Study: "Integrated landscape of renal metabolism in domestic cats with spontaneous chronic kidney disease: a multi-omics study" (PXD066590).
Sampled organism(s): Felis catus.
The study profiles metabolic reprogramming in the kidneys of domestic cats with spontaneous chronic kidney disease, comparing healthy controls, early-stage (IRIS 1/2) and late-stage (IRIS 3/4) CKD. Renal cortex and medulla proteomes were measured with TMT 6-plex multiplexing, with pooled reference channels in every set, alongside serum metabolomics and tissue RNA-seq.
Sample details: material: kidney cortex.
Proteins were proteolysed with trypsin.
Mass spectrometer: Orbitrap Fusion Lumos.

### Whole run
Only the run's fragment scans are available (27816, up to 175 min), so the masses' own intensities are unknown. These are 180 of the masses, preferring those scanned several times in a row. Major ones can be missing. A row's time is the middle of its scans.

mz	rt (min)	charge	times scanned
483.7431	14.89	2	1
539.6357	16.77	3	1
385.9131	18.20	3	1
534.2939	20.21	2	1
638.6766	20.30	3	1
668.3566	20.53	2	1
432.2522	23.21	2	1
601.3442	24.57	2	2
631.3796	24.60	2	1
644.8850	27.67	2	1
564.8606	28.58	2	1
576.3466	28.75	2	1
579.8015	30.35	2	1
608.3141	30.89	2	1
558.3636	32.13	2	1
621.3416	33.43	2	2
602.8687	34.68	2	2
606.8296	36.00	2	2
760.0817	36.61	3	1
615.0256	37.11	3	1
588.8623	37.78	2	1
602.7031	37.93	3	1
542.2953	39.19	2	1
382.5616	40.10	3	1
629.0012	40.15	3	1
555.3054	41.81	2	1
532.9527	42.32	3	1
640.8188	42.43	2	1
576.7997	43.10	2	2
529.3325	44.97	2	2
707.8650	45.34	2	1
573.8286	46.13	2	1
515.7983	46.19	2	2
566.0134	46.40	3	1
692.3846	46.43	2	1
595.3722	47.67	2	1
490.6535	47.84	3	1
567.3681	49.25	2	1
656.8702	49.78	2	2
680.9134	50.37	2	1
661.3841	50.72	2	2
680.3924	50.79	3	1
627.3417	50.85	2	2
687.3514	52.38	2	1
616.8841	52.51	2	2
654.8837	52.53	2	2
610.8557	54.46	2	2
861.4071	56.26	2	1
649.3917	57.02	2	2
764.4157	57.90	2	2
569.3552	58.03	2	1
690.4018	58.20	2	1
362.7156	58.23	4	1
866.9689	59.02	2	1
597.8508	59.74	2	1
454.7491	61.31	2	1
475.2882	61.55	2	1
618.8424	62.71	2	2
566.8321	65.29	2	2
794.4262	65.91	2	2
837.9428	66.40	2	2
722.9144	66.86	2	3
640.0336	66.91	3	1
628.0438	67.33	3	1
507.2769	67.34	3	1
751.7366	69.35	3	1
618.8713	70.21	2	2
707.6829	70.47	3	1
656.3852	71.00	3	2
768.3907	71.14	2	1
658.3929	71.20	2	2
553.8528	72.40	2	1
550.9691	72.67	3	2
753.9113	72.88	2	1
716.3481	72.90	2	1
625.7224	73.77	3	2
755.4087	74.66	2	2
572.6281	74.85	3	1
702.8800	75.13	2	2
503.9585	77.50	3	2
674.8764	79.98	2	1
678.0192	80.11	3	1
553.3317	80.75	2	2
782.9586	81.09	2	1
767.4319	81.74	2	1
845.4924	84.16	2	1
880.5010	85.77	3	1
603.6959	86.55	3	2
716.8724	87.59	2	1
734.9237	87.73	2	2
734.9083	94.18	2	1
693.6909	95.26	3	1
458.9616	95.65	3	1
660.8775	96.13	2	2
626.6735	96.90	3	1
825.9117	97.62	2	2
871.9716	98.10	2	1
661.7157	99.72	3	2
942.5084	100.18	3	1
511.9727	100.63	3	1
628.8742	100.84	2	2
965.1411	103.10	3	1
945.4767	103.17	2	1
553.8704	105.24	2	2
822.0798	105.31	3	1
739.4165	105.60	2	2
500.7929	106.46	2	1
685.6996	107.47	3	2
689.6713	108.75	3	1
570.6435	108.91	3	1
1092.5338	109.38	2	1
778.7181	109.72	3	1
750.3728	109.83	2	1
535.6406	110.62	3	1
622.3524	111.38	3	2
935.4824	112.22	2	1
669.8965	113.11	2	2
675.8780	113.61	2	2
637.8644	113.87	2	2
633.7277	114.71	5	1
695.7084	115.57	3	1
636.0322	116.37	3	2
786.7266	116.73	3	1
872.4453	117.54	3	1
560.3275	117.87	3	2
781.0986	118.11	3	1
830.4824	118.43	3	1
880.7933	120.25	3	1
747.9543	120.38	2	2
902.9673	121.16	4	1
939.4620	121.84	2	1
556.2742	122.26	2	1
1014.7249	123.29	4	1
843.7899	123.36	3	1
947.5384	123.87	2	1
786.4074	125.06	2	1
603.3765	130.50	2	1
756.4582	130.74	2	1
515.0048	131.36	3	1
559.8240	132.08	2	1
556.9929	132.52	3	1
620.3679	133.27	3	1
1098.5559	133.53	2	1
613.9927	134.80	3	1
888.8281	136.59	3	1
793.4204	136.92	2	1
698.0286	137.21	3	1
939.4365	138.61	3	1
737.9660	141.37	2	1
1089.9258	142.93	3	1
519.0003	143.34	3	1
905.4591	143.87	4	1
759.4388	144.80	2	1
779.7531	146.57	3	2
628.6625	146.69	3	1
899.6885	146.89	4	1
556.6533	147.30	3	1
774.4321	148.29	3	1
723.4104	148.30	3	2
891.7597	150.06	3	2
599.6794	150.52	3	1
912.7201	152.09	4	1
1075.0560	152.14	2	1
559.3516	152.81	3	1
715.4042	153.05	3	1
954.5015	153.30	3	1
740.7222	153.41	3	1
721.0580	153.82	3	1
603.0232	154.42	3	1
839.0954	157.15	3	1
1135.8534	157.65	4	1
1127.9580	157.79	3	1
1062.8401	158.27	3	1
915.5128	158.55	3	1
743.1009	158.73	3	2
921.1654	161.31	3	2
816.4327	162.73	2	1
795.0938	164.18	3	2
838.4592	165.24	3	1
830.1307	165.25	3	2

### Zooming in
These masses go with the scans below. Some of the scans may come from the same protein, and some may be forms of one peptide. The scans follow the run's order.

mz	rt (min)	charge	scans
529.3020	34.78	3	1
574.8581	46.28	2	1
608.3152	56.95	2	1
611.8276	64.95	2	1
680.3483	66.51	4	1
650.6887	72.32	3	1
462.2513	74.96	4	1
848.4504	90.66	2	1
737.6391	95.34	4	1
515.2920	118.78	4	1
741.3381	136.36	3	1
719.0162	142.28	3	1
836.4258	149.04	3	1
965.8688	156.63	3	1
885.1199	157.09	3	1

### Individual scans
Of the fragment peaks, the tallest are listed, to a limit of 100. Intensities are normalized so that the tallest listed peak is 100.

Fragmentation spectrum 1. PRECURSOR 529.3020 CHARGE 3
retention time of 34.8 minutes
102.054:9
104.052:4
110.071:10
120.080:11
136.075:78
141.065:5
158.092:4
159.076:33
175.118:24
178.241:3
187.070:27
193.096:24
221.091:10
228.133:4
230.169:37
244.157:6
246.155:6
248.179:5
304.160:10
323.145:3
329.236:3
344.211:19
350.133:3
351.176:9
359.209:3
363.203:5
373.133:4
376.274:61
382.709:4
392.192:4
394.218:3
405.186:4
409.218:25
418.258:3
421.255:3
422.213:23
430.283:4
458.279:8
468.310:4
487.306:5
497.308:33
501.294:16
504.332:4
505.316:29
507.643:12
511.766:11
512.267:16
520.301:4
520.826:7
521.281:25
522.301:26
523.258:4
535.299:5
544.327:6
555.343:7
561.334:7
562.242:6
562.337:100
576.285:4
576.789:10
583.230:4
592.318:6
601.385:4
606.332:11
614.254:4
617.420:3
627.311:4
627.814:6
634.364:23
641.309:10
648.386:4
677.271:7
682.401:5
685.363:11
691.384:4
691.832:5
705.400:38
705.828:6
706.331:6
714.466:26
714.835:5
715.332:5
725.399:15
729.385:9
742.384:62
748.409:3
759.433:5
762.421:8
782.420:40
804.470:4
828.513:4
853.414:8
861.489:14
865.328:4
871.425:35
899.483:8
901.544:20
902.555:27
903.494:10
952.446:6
Annotated peaks: [(376.27, "y1"), (505.32, "y2"), (562.34, "y3"), (725.40, "y4"), (363.20, "y4++"), (782.42, "y5"), (351.18, "b3"), (422.21, "b4"), (521.28, "b5"), (634.36, "b6"), (705.40, "b7"), (804.47, "b8"), (861.49, "b9"), (487.31, "y2-H2O"), (244.16, "y2-H2O++"), (544.33, "y3-H2O"), (382.71, "y5-H2O++"), (405.19, "b4-NH3"), (394.22, "a4"), (228.13, "internal AVG"), (323.15, "internal NHA"), (350.13, "internal YGE"), (421.26, "internal HAVL"), (102.05, "E immonium"), (110.07, "H immonium"), (136.08, "Y immonium"), (230.17, "cleaved tag")]
Shortlist: {"VNHAVLAVGYGEK[+229.1629]": 0.99}
From: Cathepsin H (A0ABI7ZE74)

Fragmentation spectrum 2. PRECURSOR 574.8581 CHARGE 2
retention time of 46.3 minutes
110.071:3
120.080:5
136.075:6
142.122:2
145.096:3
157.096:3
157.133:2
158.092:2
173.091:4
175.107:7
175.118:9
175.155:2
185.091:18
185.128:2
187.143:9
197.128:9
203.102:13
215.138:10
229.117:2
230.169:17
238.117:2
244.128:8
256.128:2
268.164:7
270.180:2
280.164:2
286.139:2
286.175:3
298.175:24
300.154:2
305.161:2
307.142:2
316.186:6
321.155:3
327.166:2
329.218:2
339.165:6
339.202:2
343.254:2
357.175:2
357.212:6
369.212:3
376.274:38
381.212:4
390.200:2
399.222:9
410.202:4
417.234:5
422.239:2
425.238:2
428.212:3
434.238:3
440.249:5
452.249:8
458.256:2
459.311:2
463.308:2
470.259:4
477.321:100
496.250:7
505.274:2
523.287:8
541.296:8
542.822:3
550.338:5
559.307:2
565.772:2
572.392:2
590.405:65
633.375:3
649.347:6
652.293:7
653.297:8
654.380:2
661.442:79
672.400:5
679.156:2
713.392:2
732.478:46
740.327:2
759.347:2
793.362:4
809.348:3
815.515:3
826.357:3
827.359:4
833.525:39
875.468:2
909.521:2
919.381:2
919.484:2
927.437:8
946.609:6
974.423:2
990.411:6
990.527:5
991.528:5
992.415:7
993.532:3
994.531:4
Annotated peaks: nothing assigned
Shortlist: no reliable match

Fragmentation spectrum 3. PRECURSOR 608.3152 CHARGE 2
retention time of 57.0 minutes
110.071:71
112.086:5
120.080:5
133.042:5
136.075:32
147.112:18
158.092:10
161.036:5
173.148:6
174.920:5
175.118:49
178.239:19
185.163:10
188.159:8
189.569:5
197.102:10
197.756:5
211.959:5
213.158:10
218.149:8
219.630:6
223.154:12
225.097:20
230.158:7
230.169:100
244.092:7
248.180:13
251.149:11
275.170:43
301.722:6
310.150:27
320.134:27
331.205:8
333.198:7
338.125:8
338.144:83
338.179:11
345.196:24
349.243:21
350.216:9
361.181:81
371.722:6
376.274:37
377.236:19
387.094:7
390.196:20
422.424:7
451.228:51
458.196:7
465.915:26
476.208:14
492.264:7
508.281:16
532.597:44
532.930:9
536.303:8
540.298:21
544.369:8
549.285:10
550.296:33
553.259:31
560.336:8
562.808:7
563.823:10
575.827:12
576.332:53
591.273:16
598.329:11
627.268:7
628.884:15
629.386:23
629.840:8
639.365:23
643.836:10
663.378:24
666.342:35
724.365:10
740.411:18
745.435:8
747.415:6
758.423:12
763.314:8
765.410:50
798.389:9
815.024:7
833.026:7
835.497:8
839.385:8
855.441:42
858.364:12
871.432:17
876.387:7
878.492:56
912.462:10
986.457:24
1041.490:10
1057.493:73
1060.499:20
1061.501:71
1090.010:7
Annotated peaks: [(175.12, "y1"), (361.18, "y3"), (476.21, "y4"), (839.39, "y7"), (377.24, "b1"), (540.30, "b2"), (639.37, "b3"), (740.41, "b4"), (855.44, "b5"), (912.46, "b6"), (158.09, "y1-NH3"), (458.20, "y4-H2O"), (349.24, "a1"), (112.09, "R-NH3 immonium"), (120.08, "F immonium"), (136.08, "Y immonium"), (230.17, "cleaved tag")]
Shortlist: {"[+229.1629]-FYVTN[+0.9840]GER": 0.99}
From: C-type lectin domain-containing protein (MBL2, A0ABI7Z8N3)

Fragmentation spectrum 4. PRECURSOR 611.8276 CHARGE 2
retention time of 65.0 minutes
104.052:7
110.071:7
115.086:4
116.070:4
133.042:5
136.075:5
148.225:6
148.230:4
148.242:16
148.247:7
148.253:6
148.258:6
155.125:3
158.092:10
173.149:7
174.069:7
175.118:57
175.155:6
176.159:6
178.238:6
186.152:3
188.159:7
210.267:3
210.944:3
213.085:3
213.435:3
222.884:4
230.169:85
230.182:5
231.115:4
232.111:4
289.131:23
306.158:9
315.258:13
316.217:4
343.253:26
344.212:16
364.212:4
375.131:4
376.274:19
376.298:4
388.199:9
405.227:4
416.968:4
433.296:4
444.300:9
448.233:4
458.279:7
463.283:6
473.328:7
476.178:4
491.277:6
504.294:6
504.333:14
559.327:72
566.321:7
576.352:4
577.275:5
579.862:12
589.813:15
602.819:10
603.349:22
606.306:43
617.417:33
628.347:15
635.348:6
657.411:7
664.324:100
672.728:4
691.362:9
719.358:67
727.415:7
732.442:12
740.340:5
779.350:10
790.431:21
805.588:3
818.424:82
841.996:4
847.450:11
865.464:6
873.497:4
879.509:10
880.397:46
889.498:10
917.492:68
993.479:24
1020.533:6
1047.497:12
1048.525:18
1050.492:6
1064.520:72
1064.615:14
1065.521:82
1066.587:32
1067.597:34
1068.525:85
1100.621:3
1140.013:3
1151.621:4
Annotated peaks: [(175.12, "y1"), (306.16, "y2"), (405.23, "y3"), (504.29, "y4"), (664.32, "y5"), (779.35, "y6"), (880.40, "y7"), (343.25, "b1"), (444.30, "b2"), (559.33, "b3"), (719.36, "b4"), (818.42, "b5"), (917.49, "b6"), (1048.53, "b7"), (158.09, "y1-NH3"), (289.13, "y2-NH3"), (388.20, "y3-NH3"), (315.26, "a1"), (691.36, "a4"), (790.43, "a5"), (889.50, "a6"), (1020.53, "a7"), (602.82, "precursor-H2O++"), (375.13, "internal DC[+57.0215]V"), (476.18, "internal TDC[+57.0215]V"), (104.05, "M immonium"), (133.04, "C(cam) immonium"), (230.17, "cleaved tag")]
Shortlist: {"[+229.1629]-LTDC[+57.0215]VVMR": 0.85, "[+229.1629]-ITDC[+57.0215]VVMR": 0.15}
Mass alone cannot separate the I and L versions.
From: Heterogeneous nuclear ribonucleoproteins A2/B1 (HNRNPA2B1, A0ABI7XMU6)

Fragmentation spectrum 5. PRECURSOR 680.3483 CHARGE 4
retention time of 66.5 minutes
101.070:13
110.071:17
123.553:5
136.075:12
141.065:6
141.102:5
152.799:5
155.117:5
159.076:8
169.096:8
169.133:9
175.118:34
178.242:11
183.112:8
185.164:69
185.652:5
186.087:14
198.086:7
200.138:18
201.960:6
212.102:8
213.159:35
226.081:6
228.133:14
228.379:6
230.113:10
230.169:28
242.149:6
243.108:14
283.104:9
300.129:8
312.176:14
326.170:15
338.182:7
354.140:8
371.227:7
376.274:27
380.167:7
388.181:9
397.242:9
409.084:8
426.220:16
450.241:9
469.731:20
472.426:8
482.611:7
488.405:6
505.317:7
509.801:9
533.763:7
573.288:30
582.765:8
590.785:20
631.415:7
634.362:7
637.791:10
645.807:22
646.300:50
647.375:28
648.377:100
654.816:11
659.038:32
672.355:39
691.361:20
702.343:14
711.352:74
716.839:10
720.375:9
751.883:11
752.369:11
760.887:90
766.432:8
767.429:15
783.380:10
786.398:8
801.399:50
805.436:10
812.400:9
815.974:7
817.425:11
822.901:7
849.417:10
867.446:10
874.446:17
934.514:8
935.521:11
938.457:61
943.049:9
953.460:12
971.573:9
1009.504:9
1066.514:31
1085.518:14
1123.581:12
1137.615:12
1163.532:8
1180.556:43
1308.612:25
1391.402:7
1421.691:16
Annotated peaks: [(175.12, "y1"), (312.18, "y2"), (426.22, "y3"), (573.29, "y4"), (672.36, "y5"), (801.40, "y6"), (938.46, "y7"), (469.73, "y7++"), (1066.51, "y9"), (533.76, "y9++"), (1180.56, "y10"), (590.79, "y10++"), (1308.61, "y11"), (654.82, "y11++"), (1421.69, "y12"), (711.35, "y12++"), (760.89, "y13++"), (817.43, "y14++"), (874.45, "y15++"), (783.38, "y22+++"), (213.16, "b2"), (371.23, "b4"), (786.40, "b9"), (1085.52, "b12"), (1163.53, "y10-NH3"), (645.81, "y11-H2O++"), (646.30, "y11-NH3++"), (702.34, "y12-H2O++"), (751.88, "y13-H2O++"), (752.37, "y13-NH3++"), (953.46, "b11-H2O"), (185.16, "a2"), (141.07, "internal GT-H2O"), (159.08, "internal GT"), (186.09, "internal GQ"), (200.14, "internal NI-CO"), (212.10, "internal GTA-H2O"), (228.13, "internal NI"), (230.11, "internal GTA"), (242.15, "internal LQ"), (243.11, "internal QN"), (300.13, "internal GQN"), (380.17, "internal NGAH"), (101.07, "Q immonium"), (110.07, "H immonium")]
Shortlist: {"VLGTAGTGEGQNIVLQNGAHEVFNHR": 0.99}
From: Enoyl reductase (ER) domain-containing protein (CRYZ, A0ABI7XTE9)

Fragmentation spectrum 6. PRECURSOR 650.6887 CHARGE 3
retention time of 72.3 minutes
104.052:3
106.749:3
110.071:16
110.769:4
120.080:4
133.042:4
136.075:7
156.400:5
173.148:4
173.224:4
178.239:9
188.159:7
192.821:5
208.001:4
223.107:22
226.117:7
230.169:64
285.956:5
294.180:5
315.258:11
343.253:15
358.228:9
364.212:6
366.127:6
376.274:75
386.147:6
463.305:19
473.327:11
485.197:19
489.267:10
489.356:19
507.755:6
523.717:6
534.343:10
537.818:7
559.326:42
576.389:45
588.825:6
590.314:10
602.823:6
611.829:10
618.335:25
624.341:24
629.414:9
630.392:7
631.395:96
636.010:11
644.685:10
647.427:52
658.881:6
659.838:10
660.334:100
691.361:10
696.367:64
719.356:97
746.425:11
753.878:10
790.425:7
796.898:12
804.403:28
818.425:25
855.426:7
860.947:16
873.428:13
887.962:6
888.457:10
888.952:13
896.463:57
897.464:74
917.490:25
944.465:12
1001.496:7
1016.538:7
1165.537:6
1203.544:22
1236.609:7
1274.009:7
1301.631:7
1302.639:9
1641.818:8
Against scan 4, this peptide measures about 727.40 Da heavier. Recurring here: that scan's b1, b3, b4, b5 and b6.
Annotated peaks: [(376.27, "y1"), (463.31, "y2"), (534.34, "y3"), (631.40, "y4"), (746.43, "y5"), (696.37, "y10++"), (753.88, "y11++"), (804.40, "y12++"), (343.25, "b1"), (559.33, "b3"), (719.36, "b4"), (818.43, "b5"), (917.49, "b6"), (602.82, "b8++"), (660.33, "b9++"), (1016.54, "y7-NH3"), (1302.64, "b9-NH3"), (315.26, "a1"), (691.36, "a4"), (790.43, "a5"), (644.69, "precursor-H2O+++"), (104.05, "M immonium"), (133.04, "C(cam) immonium"), (230.17, "cleaved tag")]
Shortlist: {"[+229.1629]-LTDC[+57.0215]VVMRDPASK[+229.1629]": 0.99}
From: Heterogeneous nuclear ribonucleoproteins A2/B1 (HNRNPA2B1, A0ABI7XMU6)

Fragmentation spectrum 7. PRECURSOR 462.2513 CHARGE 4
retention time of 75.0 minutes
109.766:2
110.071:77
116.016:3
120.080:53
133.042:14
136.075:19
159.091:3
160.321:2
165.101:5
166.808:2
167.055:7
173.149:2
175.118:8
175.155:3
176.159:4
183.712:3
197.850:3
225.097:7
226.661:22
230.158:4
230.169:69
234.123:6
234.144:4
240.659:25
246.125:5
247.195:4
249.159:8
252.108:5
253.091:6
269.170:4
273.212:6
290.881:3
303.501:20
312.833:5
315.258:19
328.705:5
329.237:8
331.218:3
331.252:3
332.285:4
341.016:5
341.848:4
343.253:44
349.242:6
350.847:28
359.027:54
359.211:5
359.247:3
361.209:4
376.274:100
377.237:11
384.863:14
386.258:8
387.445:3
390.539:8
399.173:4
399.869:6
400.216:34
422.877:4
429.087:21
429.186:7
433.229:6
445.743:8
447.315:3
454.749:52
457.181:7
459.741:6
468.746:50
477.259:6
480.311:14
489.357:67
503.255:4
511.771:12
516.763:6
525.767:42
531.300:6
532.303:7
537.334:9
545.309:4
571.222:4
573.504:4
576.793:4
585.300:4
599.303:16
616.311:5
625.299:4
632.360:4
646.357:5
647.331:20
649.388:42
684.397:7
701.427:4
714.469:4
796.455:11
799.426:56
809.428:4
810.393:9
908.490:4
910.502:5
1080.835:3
Annotated peaks: [(376.27, "y1"), (489.36, "y2"), (649.39, "y3"), (796.46, "y4"), (910.50, "y5"), (343.25, "b1"), (480.31, "b2"), (240.66, "b2++"), (537.33, "b3"), (269.17, "b3++"), (684.40, "b4"), (799.43, "b5"), (400.22, "b5++"), (468.75, "b6++"), (312.83, "b6+++"), (525.77, "b7++"), (350.85, "b7+++"), (599.30, "b8++"), (399.87, "b8+++"), (359.25, "y1-NH3"), (632.36, "y3-NH3"), (459.74, "b6-H2O++"), (516.76, "b7-H2O++"), (315.26, "a1"), (225.10, "internal DH-CO"), (252.11, "internal HN"), (253.09, "internal DH"), (399.17, "internal HNF"), (457.18, "internal HGFD"), (110.07, "H immonium"), (120.08, "F immonium"), (133.04, "C(cam) immonium"), (230.17, "cleaved tag")]
Shortlist: {"[+229.1629]-IHGFDHNFC[+57.0215]LK[+229.1629]": 0.99}
From: Aldose 1-epimerase (GALM, A0ABI7YSR3)

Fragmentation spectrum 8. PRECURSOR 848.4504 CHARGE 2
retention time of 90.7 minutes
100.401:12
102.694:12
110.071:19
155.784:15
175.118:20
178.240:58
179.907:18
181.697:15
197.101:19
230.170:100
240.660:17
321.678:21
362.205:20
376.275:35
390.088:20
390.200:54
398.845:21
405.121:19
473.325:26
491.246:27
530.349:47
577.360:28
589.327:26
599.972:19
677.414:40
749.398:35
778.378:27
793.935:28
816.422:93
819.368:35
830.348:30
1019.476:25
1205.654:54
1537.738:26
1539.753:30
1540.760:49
Annotated peaks: [(376.28, "y1"), (473.33, "y2"), (530.35, "y3"), (677.41, "y4"), (1205.65, "y9"), (390.20, "b1"), (491.25, "b2"), (819.37, "b5"), (1019.48, "b7"), (362.21, "a1"), (230.17, "cleaved tag")]
Shortlist: {"[+229.1629]-C[+57.0215]TPAC[+57.0215]ISFGPK[+229.1629]": 0.99}
From: Heat shock 70 kDa protein 4 (HSPA4, A0ABI7ZTF3)

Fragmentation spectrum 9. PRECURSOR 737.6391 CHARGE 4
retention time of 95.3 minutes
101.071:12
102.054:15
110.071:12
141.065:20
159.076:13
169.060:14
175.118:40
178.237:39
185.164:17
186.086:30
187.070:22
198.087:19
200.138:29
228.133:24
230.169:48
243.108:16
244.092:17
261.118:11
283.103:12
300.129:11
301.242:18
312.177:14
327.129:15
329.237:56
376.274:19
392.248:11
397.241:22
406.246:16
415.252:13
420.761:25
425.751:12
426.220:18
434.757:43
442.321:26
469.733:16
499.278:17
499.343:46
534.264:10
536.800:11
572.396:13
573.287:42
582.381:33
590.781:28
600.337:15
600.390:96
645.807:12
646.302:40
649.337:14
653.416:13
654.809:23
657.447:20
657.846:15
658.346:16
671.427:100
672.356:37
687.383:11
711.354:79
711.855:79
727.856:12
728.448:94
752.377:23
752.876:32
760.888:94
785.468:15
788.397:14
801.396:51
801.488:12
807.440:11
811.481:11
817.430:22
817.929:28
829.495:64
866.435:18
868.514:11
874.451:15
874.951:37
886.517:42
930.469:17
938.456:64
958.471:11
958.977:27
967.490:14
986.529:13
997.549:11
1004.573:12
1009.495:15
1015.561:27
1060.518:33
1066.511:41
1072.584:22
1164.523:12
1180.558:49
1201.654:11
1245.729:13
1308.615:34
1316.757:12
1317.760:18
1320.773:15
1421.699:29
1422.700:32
Against scan 5, the neutral mass is about 229.16 Da heavier. The peaks in common include scan 5's y10++, y11, y11++, y12, y12++, y13++, y14++ and y15++. Moved by the same mass: scan 5's b2 to 442.32, b4 to 600.39, b9 to 1015.56.
Annotated peaks: [(175.12, "y1"), (312.18, "y2"), (426.22, "y3"), (573.29, "y4"), (672.36, "y5"), (801.40, "y6"), (938.46, "y7"), (469.73, "y7++"), (1009.50, "y8"), (1066.51, "y9"), (1180.56, "y10"), (590.78, "y10++"), (1308.62, "y11"), (654.81, "y11++"), (1421.70, "y12"), (711.35, "y12++"), (760.89, "y13++"), (817.43, "y14++"), (874.45, "y15++"), (329.24, "b1"), (442.32, "b2"), (499.34, "b3"), (600.39, "b4"), (671.43, "b5"), (728.45, "b6"), (829.50, "b7"), (886.52, "b8"), (1015.56, "b9"), (1072.58, "b10"), (645.81, "y11-H2O++"), (646.30, "y11-NH3++"), (752.38, "y13-NH3++"), (958.47, "y17-NH3++"), (582.38, "b4-H2O"), (653.42, "b5-H2O"), (811.48, "b7-H2O"), (868.51, "b8-H2O"), (997.55, "b9-H2O"), (301.24, "a1"), (572.40, "a4"), (141.07, "internal GT-H2O"), (159.08, "internal GT"), (169.06, "internal GE-H2O"), (186.09, "internal GQ"), (187.07, "internal GE"), (200.14, "internal NI-CO"), (228.13, "internal NI"), (243.11, "internal QN"), (244.09, "internal GEG"), (300.13, "internal GQN"), (101.07, "Q immonium"), (102.05, "E immonium"), (110.07, "H immonium"), (230.17, "cleaved tag"), (711.86, "y12++ M+1"), (752.88, "y13-NH3++ M+1"), (817.93, "y14++ M+1"), (1422.70, "y12 M+1")]
Shortlist: {"[+229.1629]-VLGTAGTGEGQNIVLQNGAHEVFNHR": 0.99}
From: Enoyl reductase (ER) domain-containing protein (CRYZ, A0ABI7XTE9)

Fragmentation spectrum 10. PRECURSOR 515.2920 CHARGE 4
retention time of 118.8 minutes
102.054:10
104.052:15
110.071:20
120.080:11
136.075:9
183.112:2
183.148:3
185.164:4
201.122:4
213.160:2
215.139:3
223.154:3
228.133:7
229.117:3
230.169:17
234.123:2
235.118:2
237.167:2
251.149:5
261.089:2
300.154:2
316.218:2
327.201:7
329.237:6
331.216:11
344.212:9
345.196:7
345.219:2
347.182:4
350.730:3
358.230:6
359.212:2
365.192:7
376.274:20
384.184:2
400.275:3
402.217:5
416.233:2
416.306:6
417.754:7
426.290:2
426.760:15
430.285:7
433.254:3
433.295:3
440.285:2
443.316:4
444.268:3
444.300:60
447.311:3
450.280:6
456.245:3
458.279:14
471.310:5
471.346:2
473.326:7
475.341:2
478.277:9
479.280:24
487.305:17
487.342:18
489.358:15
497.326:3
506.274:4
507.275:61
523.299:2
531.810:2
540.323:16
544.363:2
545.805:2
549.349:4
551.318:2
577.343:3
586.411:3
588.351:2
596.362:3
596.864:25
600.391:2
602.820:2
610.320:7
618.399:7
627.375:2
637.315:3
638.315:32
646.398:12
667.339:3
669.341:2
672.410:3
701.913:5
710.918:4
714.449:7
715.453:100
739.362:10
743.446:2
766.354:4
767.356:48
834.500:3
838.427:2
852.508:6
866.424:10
Annotated peaks: [(376.27, "y1"), (489.36, "y2"), (618.40, "y3"), (715.45, "y4"), (358.23, "y4++"), (852.51, "y5"), (426.76, "y5++"), (540.32, "y7++"), (596.86, "y8++"), (646.40, "y9++"), (710.92, "y10++"), (344.21, "b2"), (507.28, "b3"), (638.32, "b4"), (767.36, "b5"), (866.42, "b6"), (471.35, "y2-H2O"), (600.39, "y3-H2O"), (834.50, "y5-H2O"), (417.75, "y5-H2O++"), (531.81, "y7-NH3++"), (588.35, "y8-NH3++"), (701.91, "y10-H2O++"), (316.22, "a2"), (479.28, "a3"), (610.32, "a4"), (739.36, "a5"), (838.43, "a6"), (185.16, "internal VI-CO"), (201.12, "internal EV-CO"), (213.16, "internal VI"), (223.15, "internal LH-CO"), (228.13, "internal IN"), (229.12, "internal EV"), (235.12, "internal HP"), (251.15, "internal LH"), (261.09, "internal ME"), (327.20, "internal VIN"), (365.19, "internal NLH"), (440.29, "internal VINL"), (456.25, "internal EVIN"), (478.28, "internal INLH"), (102.05, "E immonium"), (104.05, "M immonium"), (110.07, "H immonium"), (136.08, "Y immonium"), (230.17, "cleaved tag")]
Shortlist: {"[+229.1629]-GGYMEVINLHPEIK[+229.1629]": 0.99}
From: alanine transaminase (GPT2, A0ABI7W8L2)

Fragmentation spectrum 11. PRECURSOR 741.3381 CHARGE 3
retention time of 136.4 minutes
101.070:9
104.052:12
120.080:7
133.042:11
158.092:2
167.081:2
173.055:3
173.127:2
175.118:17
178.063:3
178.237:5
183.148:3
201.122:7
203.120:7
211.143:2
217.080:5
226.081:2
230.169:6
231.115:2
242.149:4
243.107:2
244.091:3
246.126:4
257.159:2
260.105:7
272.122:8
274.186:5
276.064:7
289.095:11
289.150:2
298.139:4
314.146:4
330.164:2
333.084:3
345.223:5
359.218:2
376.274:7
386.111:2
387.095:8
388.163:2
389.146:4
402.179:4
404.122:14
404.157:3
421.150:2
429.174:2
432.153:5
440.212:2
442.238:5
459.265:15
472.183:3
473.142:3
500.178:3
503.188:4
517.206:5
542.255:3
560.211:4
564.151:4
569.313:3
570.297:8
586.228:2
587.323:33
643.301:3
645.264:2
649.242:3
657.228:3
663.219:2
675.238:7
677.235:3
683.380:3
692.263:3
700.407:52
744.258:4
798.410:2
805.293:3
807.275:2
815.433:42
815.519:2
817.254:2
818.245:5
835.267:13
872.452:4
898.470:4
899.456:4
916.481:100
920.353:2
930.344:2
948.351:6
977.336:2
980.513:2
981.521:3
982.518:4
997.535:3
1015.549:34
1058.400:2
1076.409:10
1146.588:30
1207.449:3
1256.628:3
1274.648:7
Annotated peaks: nothing assigned
Shortlist: none found

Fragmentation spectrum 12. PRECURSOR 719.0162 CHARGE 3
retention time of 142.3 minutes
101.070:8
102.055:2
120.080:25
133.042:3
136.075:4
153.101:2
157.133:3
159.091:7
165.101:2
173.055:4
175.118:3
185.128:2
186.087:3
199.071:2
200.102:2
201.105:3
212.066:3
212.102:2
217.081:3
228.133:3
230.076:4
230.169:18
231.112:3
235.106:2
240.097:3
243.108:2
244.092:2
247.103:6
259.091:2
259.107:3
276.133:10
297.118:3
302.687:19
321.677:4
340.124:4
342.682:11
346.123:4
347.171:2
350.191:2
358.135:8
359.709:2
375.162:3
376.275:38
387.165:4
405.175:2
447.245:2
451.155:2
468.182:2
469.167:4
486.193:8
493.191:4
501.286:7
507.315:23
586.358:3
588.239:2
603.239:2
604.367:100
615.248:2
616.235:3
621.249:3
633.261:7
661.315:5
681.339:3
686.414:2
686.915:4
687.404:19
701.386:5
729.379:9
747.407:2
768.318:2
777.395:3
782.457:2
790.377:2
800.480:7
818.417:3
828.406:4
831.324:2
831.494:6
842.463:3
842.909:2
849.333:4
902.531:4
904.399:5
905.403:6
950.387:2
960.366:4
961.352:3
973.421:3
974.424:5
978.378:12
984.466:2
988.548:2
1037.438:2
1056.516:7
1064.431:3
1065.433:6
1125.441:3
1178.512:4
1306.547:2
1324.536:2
Annotated peaks: [(376.28, "y1"), (507.32, "y2"), (604.37, "y3"), (302.69, "y3++"), (359.71, "y4++"), (831.49, "y5"), (902.53, "y6"), (173.06, "b2"), (230.08, "b3"), (358.14, "b4"), (486.19, "b5"), (633.26, "b6"), (849.33, "b8"), (978.38, "b9"), (1125.44, "b10"), (1324.54, "b12"), (586.36, "y3-H2O"), (701.39, "y4-NH3"), (212.07, "b3-H2O"), (340.12, "b4-H2O"), (468.18, "b5-H2O"), (469.17, "b5-NH3"), (615.25, "b6-H2O"), (616.24, "b6-NH3"), (831.32, "b8-H2O"), (960.37, "b9-H2O"), (961.35, "b9-NH3"), (950.39, "a9"), (157.13, "internal AL-CO"), (185.13, "internal AL"), (186.09, "internal GQ"), (199.07, "internal SE-H2O"), (200.10, "internal QA"), (212.10, "internal NP"), (217.08, "internal SE"), (228.13, "internal LN"), (235.11, "internal FS"), (243.11, "internal GGQ"), (259.09, "internal EE"), (276.13, "internal QF"), (346.12, "internal SEE"), (347.17, "internal FQA"), (387.17, "internal EFQ-H2O"), (405.18, "internal EFQ"), (493.19, "internal FSEE"), (101.07, "Q immonium"), (102.06, "E immonium"), (120.08, "F immonium"), (230.17, "cleaved tag")]
Shortlist: {"DGGQQFSEEFQALNPMK[+229.1629]": 0.99}
From: maleylacetoacetate isomerase (GSTZ1, A0ABI7ZNH4)

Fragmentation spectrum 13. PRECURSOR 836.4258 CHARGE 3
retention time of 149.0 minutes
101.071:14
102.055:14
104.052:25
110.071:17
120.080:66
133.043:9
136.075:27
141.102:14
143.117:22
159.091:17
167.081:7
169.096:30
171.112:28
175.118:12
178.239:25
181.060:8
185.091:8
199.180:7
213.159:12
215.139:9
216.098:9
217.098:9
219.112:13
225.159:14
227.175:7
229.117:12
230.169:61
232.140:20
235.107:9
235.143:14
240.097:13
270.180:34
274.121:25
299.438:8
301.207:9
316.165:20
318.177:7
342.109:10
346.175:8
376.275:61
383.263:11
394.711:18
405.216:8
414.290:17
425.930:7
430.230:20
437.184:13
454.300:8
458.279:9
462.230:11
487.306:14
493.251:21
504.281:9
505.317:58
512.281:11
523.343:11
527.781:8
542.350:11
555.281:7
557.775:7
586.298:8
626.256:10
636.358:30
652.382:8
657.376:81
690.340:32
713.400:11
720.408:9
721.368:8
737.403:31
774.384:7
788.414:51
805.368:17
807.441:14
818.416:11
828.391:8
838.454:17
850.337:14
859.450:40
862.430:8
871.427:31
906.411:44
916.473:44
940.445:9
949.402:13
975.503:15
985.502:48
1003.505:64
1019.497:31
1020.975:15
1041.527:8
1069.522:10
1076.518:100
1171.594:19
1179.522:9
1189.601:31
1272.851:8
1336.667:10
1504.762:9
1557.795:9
Annotated peaks: [(175.12, "y1"), (232.14, "y2"), (462.23, "y4"), (690.34, "y6"), (805.37, "y7"), (906.41, "y8"), (1019.50, "y9"), (1076.52, "y10"), (1189.60, "y11"), (1336.67, "y12"), (1504.76, "y14"), (301.21, "b1"), (414.29, "b2"), (542.35, "b3"), (657.38, "b4"), (788.41, "b5"), (859.45, "b6"), (916.47, "b7"), (1003.51, "b8"), (1171.59, "b10"), (586.30, "y11-H2O++"), (985.50, "b8-H2O"), (141.10, "internal PA-CO"), (143.12, "internal LG-CO"), (167.08, "internal SP-H2O"), (169.10, "internal PA"), (171.11, "internal LG"), (185.09, "internal SP"), (215.14, "internal IT"), (216.10, "internal AGS"), (219.11, "internal AF"), (229.12, "internal EV"), (316.17, "internal PAF"), (101.07, "Q immonium"), (102.06, "E immonium"), (104.05, "M immonium"), (120.08, "F immonium"), (230.17, "cleaved tag")]
Shortlist: {"[+229.1629]-AIQDMAGSPAFLGITDEVTEGR": 0.99}
From: C-type lectin domain-containing protein (MBL2, A0ABI7Z8N3)

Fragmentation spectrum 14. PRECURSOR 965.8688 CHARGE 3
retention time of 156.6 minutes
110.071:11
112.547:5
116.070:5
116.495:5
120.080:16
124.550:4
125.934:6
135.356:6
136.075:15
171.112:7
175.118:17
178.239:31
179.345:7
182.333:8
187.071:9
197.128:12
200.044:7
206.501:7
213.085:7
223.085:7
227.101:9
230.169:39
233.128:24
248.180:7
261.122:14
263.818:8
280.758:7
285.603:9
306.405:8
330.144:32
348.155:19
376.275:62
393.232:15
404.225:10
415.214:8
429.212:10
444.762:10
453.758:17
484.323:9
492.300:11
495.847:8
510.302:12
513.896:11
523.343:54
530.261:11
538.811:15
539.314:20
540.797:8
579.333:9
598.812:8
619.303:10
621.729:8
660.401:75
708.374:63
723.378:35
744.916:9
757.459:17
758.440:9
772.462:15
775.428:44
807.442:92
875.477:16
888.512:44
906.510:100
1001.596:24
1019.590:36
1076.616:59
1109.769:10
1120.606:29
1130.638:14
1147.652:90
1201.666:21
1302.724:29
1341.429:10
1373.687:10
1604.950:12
Annotated peaks: [(376.28, "y1"), (523.34, "y2"), (660.40, "y3"), (775.43, "y4"), (888.51, "y5"), (444.76, "y5++"), (1001.60, "y6"), (1130.64, "y7"), (1201.67, "y8"), (1302.72, "y9"), (744.92, "y11++"), (393.23, "b1"), (492.30, "b2"), (579.33, "b3"), (708.37, "b4"), (807.44, "b5"), (906.51, "b6"), (1019.59, "b7"), (1076.62, "b8"), (1147.65, "b9"), (171.11, "internal IG"), (233.13, "internal PY-CO"), (261.12, "internal PY"), (330.14, "internal PYS-H2O"), (348.16, "internal PYS"), (619.30, "internal PYSVTA"), (110.07, "H immonium"), (120.08, "F immonium"), (136.08, "Y immonium"), (230.17, "cleaved tag")]
Shortlist: {"[+229.1629]-YVSEVVIGAPYSVTAELLDHFK[+229.1629]": 0.99}
From: ethanolamine-phosphate cytidylyltransferase (PCYT2, A0ABI7YH40)

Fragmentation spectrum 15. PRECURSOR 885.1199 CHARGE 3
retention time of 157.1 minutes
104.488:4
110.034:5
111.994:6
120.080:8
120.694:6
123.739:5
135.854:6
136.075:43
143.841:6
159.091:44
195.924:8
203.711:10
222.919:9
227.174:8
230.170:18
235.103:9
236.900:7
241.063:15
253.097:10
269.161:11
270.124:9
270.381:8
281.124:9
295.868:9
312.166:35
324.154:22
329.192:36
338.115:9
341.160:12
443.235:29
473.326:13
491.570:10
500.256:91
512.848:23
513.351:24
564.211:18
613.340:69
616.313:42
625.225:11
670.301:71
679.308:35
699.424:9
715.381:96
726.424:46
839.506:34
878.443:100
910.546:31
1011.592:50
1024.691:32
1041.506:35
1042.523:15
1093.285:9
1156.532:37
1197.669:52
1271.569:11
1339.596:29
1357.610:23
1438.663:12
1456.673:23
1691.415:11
Annotated peaks: [(329.19, "y3"), (443.24, "y4"), (500.26, "y5"), (613.34, "y6"), (726.42, "y7"), (839.51, "y8"), (910.55, "y9"), (1011.59, "y10"), (1197.67, "y11"), (616.31, "b3"), (715.38, "b4"), (878.44, "b5"), (1041.51, "b6"), (1156.53, "b7"), (1357.61, "b9"), (1456.67, "b10"), (312.17, "y3-NH3"), (1339.60, "b9-H2O"), (1438.66, "b10-H2O"), (227.17, "internal LL"), (136.08, "Y immonium"), (159.09, "W immonium"), (230.17, "cleaved tag")]
Shortlist: {"[+229.1629]-QEEVYYDNSVWTALLLGNPGR": 0.99}
From: 11-beta-hydroxysteroid dehydrogenase 1 (HSD11B1, A0ABI7W8E6)

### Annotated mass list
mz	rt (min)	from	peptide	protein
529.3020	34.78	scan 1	VNHAVLAVGYGEK[+229.1629]	Cathepsin H (A0ABI7ZE74)
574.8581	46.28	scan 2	unknown	-
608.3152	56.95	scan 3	[+229.1629]-FYVTN[+0.9840]GER	MBL2
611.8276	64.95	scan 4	[+229.1629]-LTDC[+57.0215]VVMR	HNRNPA2B1
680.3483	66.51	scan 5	VLGTAGTGEGQNIVLQNGAHEVFNHR	CRYZ
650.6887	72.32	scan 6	[+229.1629]-LTDC[+57.0215]VVMRDPASK[+229.1629]	HNRNPA2B1
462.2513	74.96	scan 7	[+229.1629]-IHGFDHNFC[+57.0215]LK[+229.1629]	GALM
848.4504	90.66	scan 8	[+229.1629]-C[+57.0215]TPAC[+57.0215]ISFGPK[+229.1629]	HSPA4
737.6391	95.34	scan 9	[+229.1629]-VLGTAGTGEGQNIVLQNGAHEVFNHR	CRYZ
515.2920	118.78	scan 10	[+229.1629]-GGYMEVINLHPEIK[+229.1629]	GPT2
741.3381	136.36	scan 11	unknown	-
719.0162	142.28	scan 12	DGGQQFSEEFQALNPMK[+229.1629]	GSTZ1
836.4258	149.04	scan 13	[+229.1629]-AIQDMAGSPAFLGITDEVTEGR	MBL2
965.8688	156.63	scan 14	[+229.1629]-YVSEVVIGAPYSVTAELLDHFK[+229.1629]	PCYT2
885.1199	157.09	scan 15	[+229.1629]-QEEVYYDNSVWTALLLGNPGR	HSD11B1

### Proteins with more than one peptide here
- Scans 3 and 13: 2 peptides of C-type lectin domain-containing protein (MBL2, A0ABI7Z8N3). These scans cover residues 133-140 and 168-189 of its 243 residues.
- Scans 4 and 6: 2 peptides of Heterogeneous nuclear ribonucleoproteins A2/B1 (HNRNPA2B1, A0ABI7XMU6). These scans cover residues 93-105 of its 399 residues.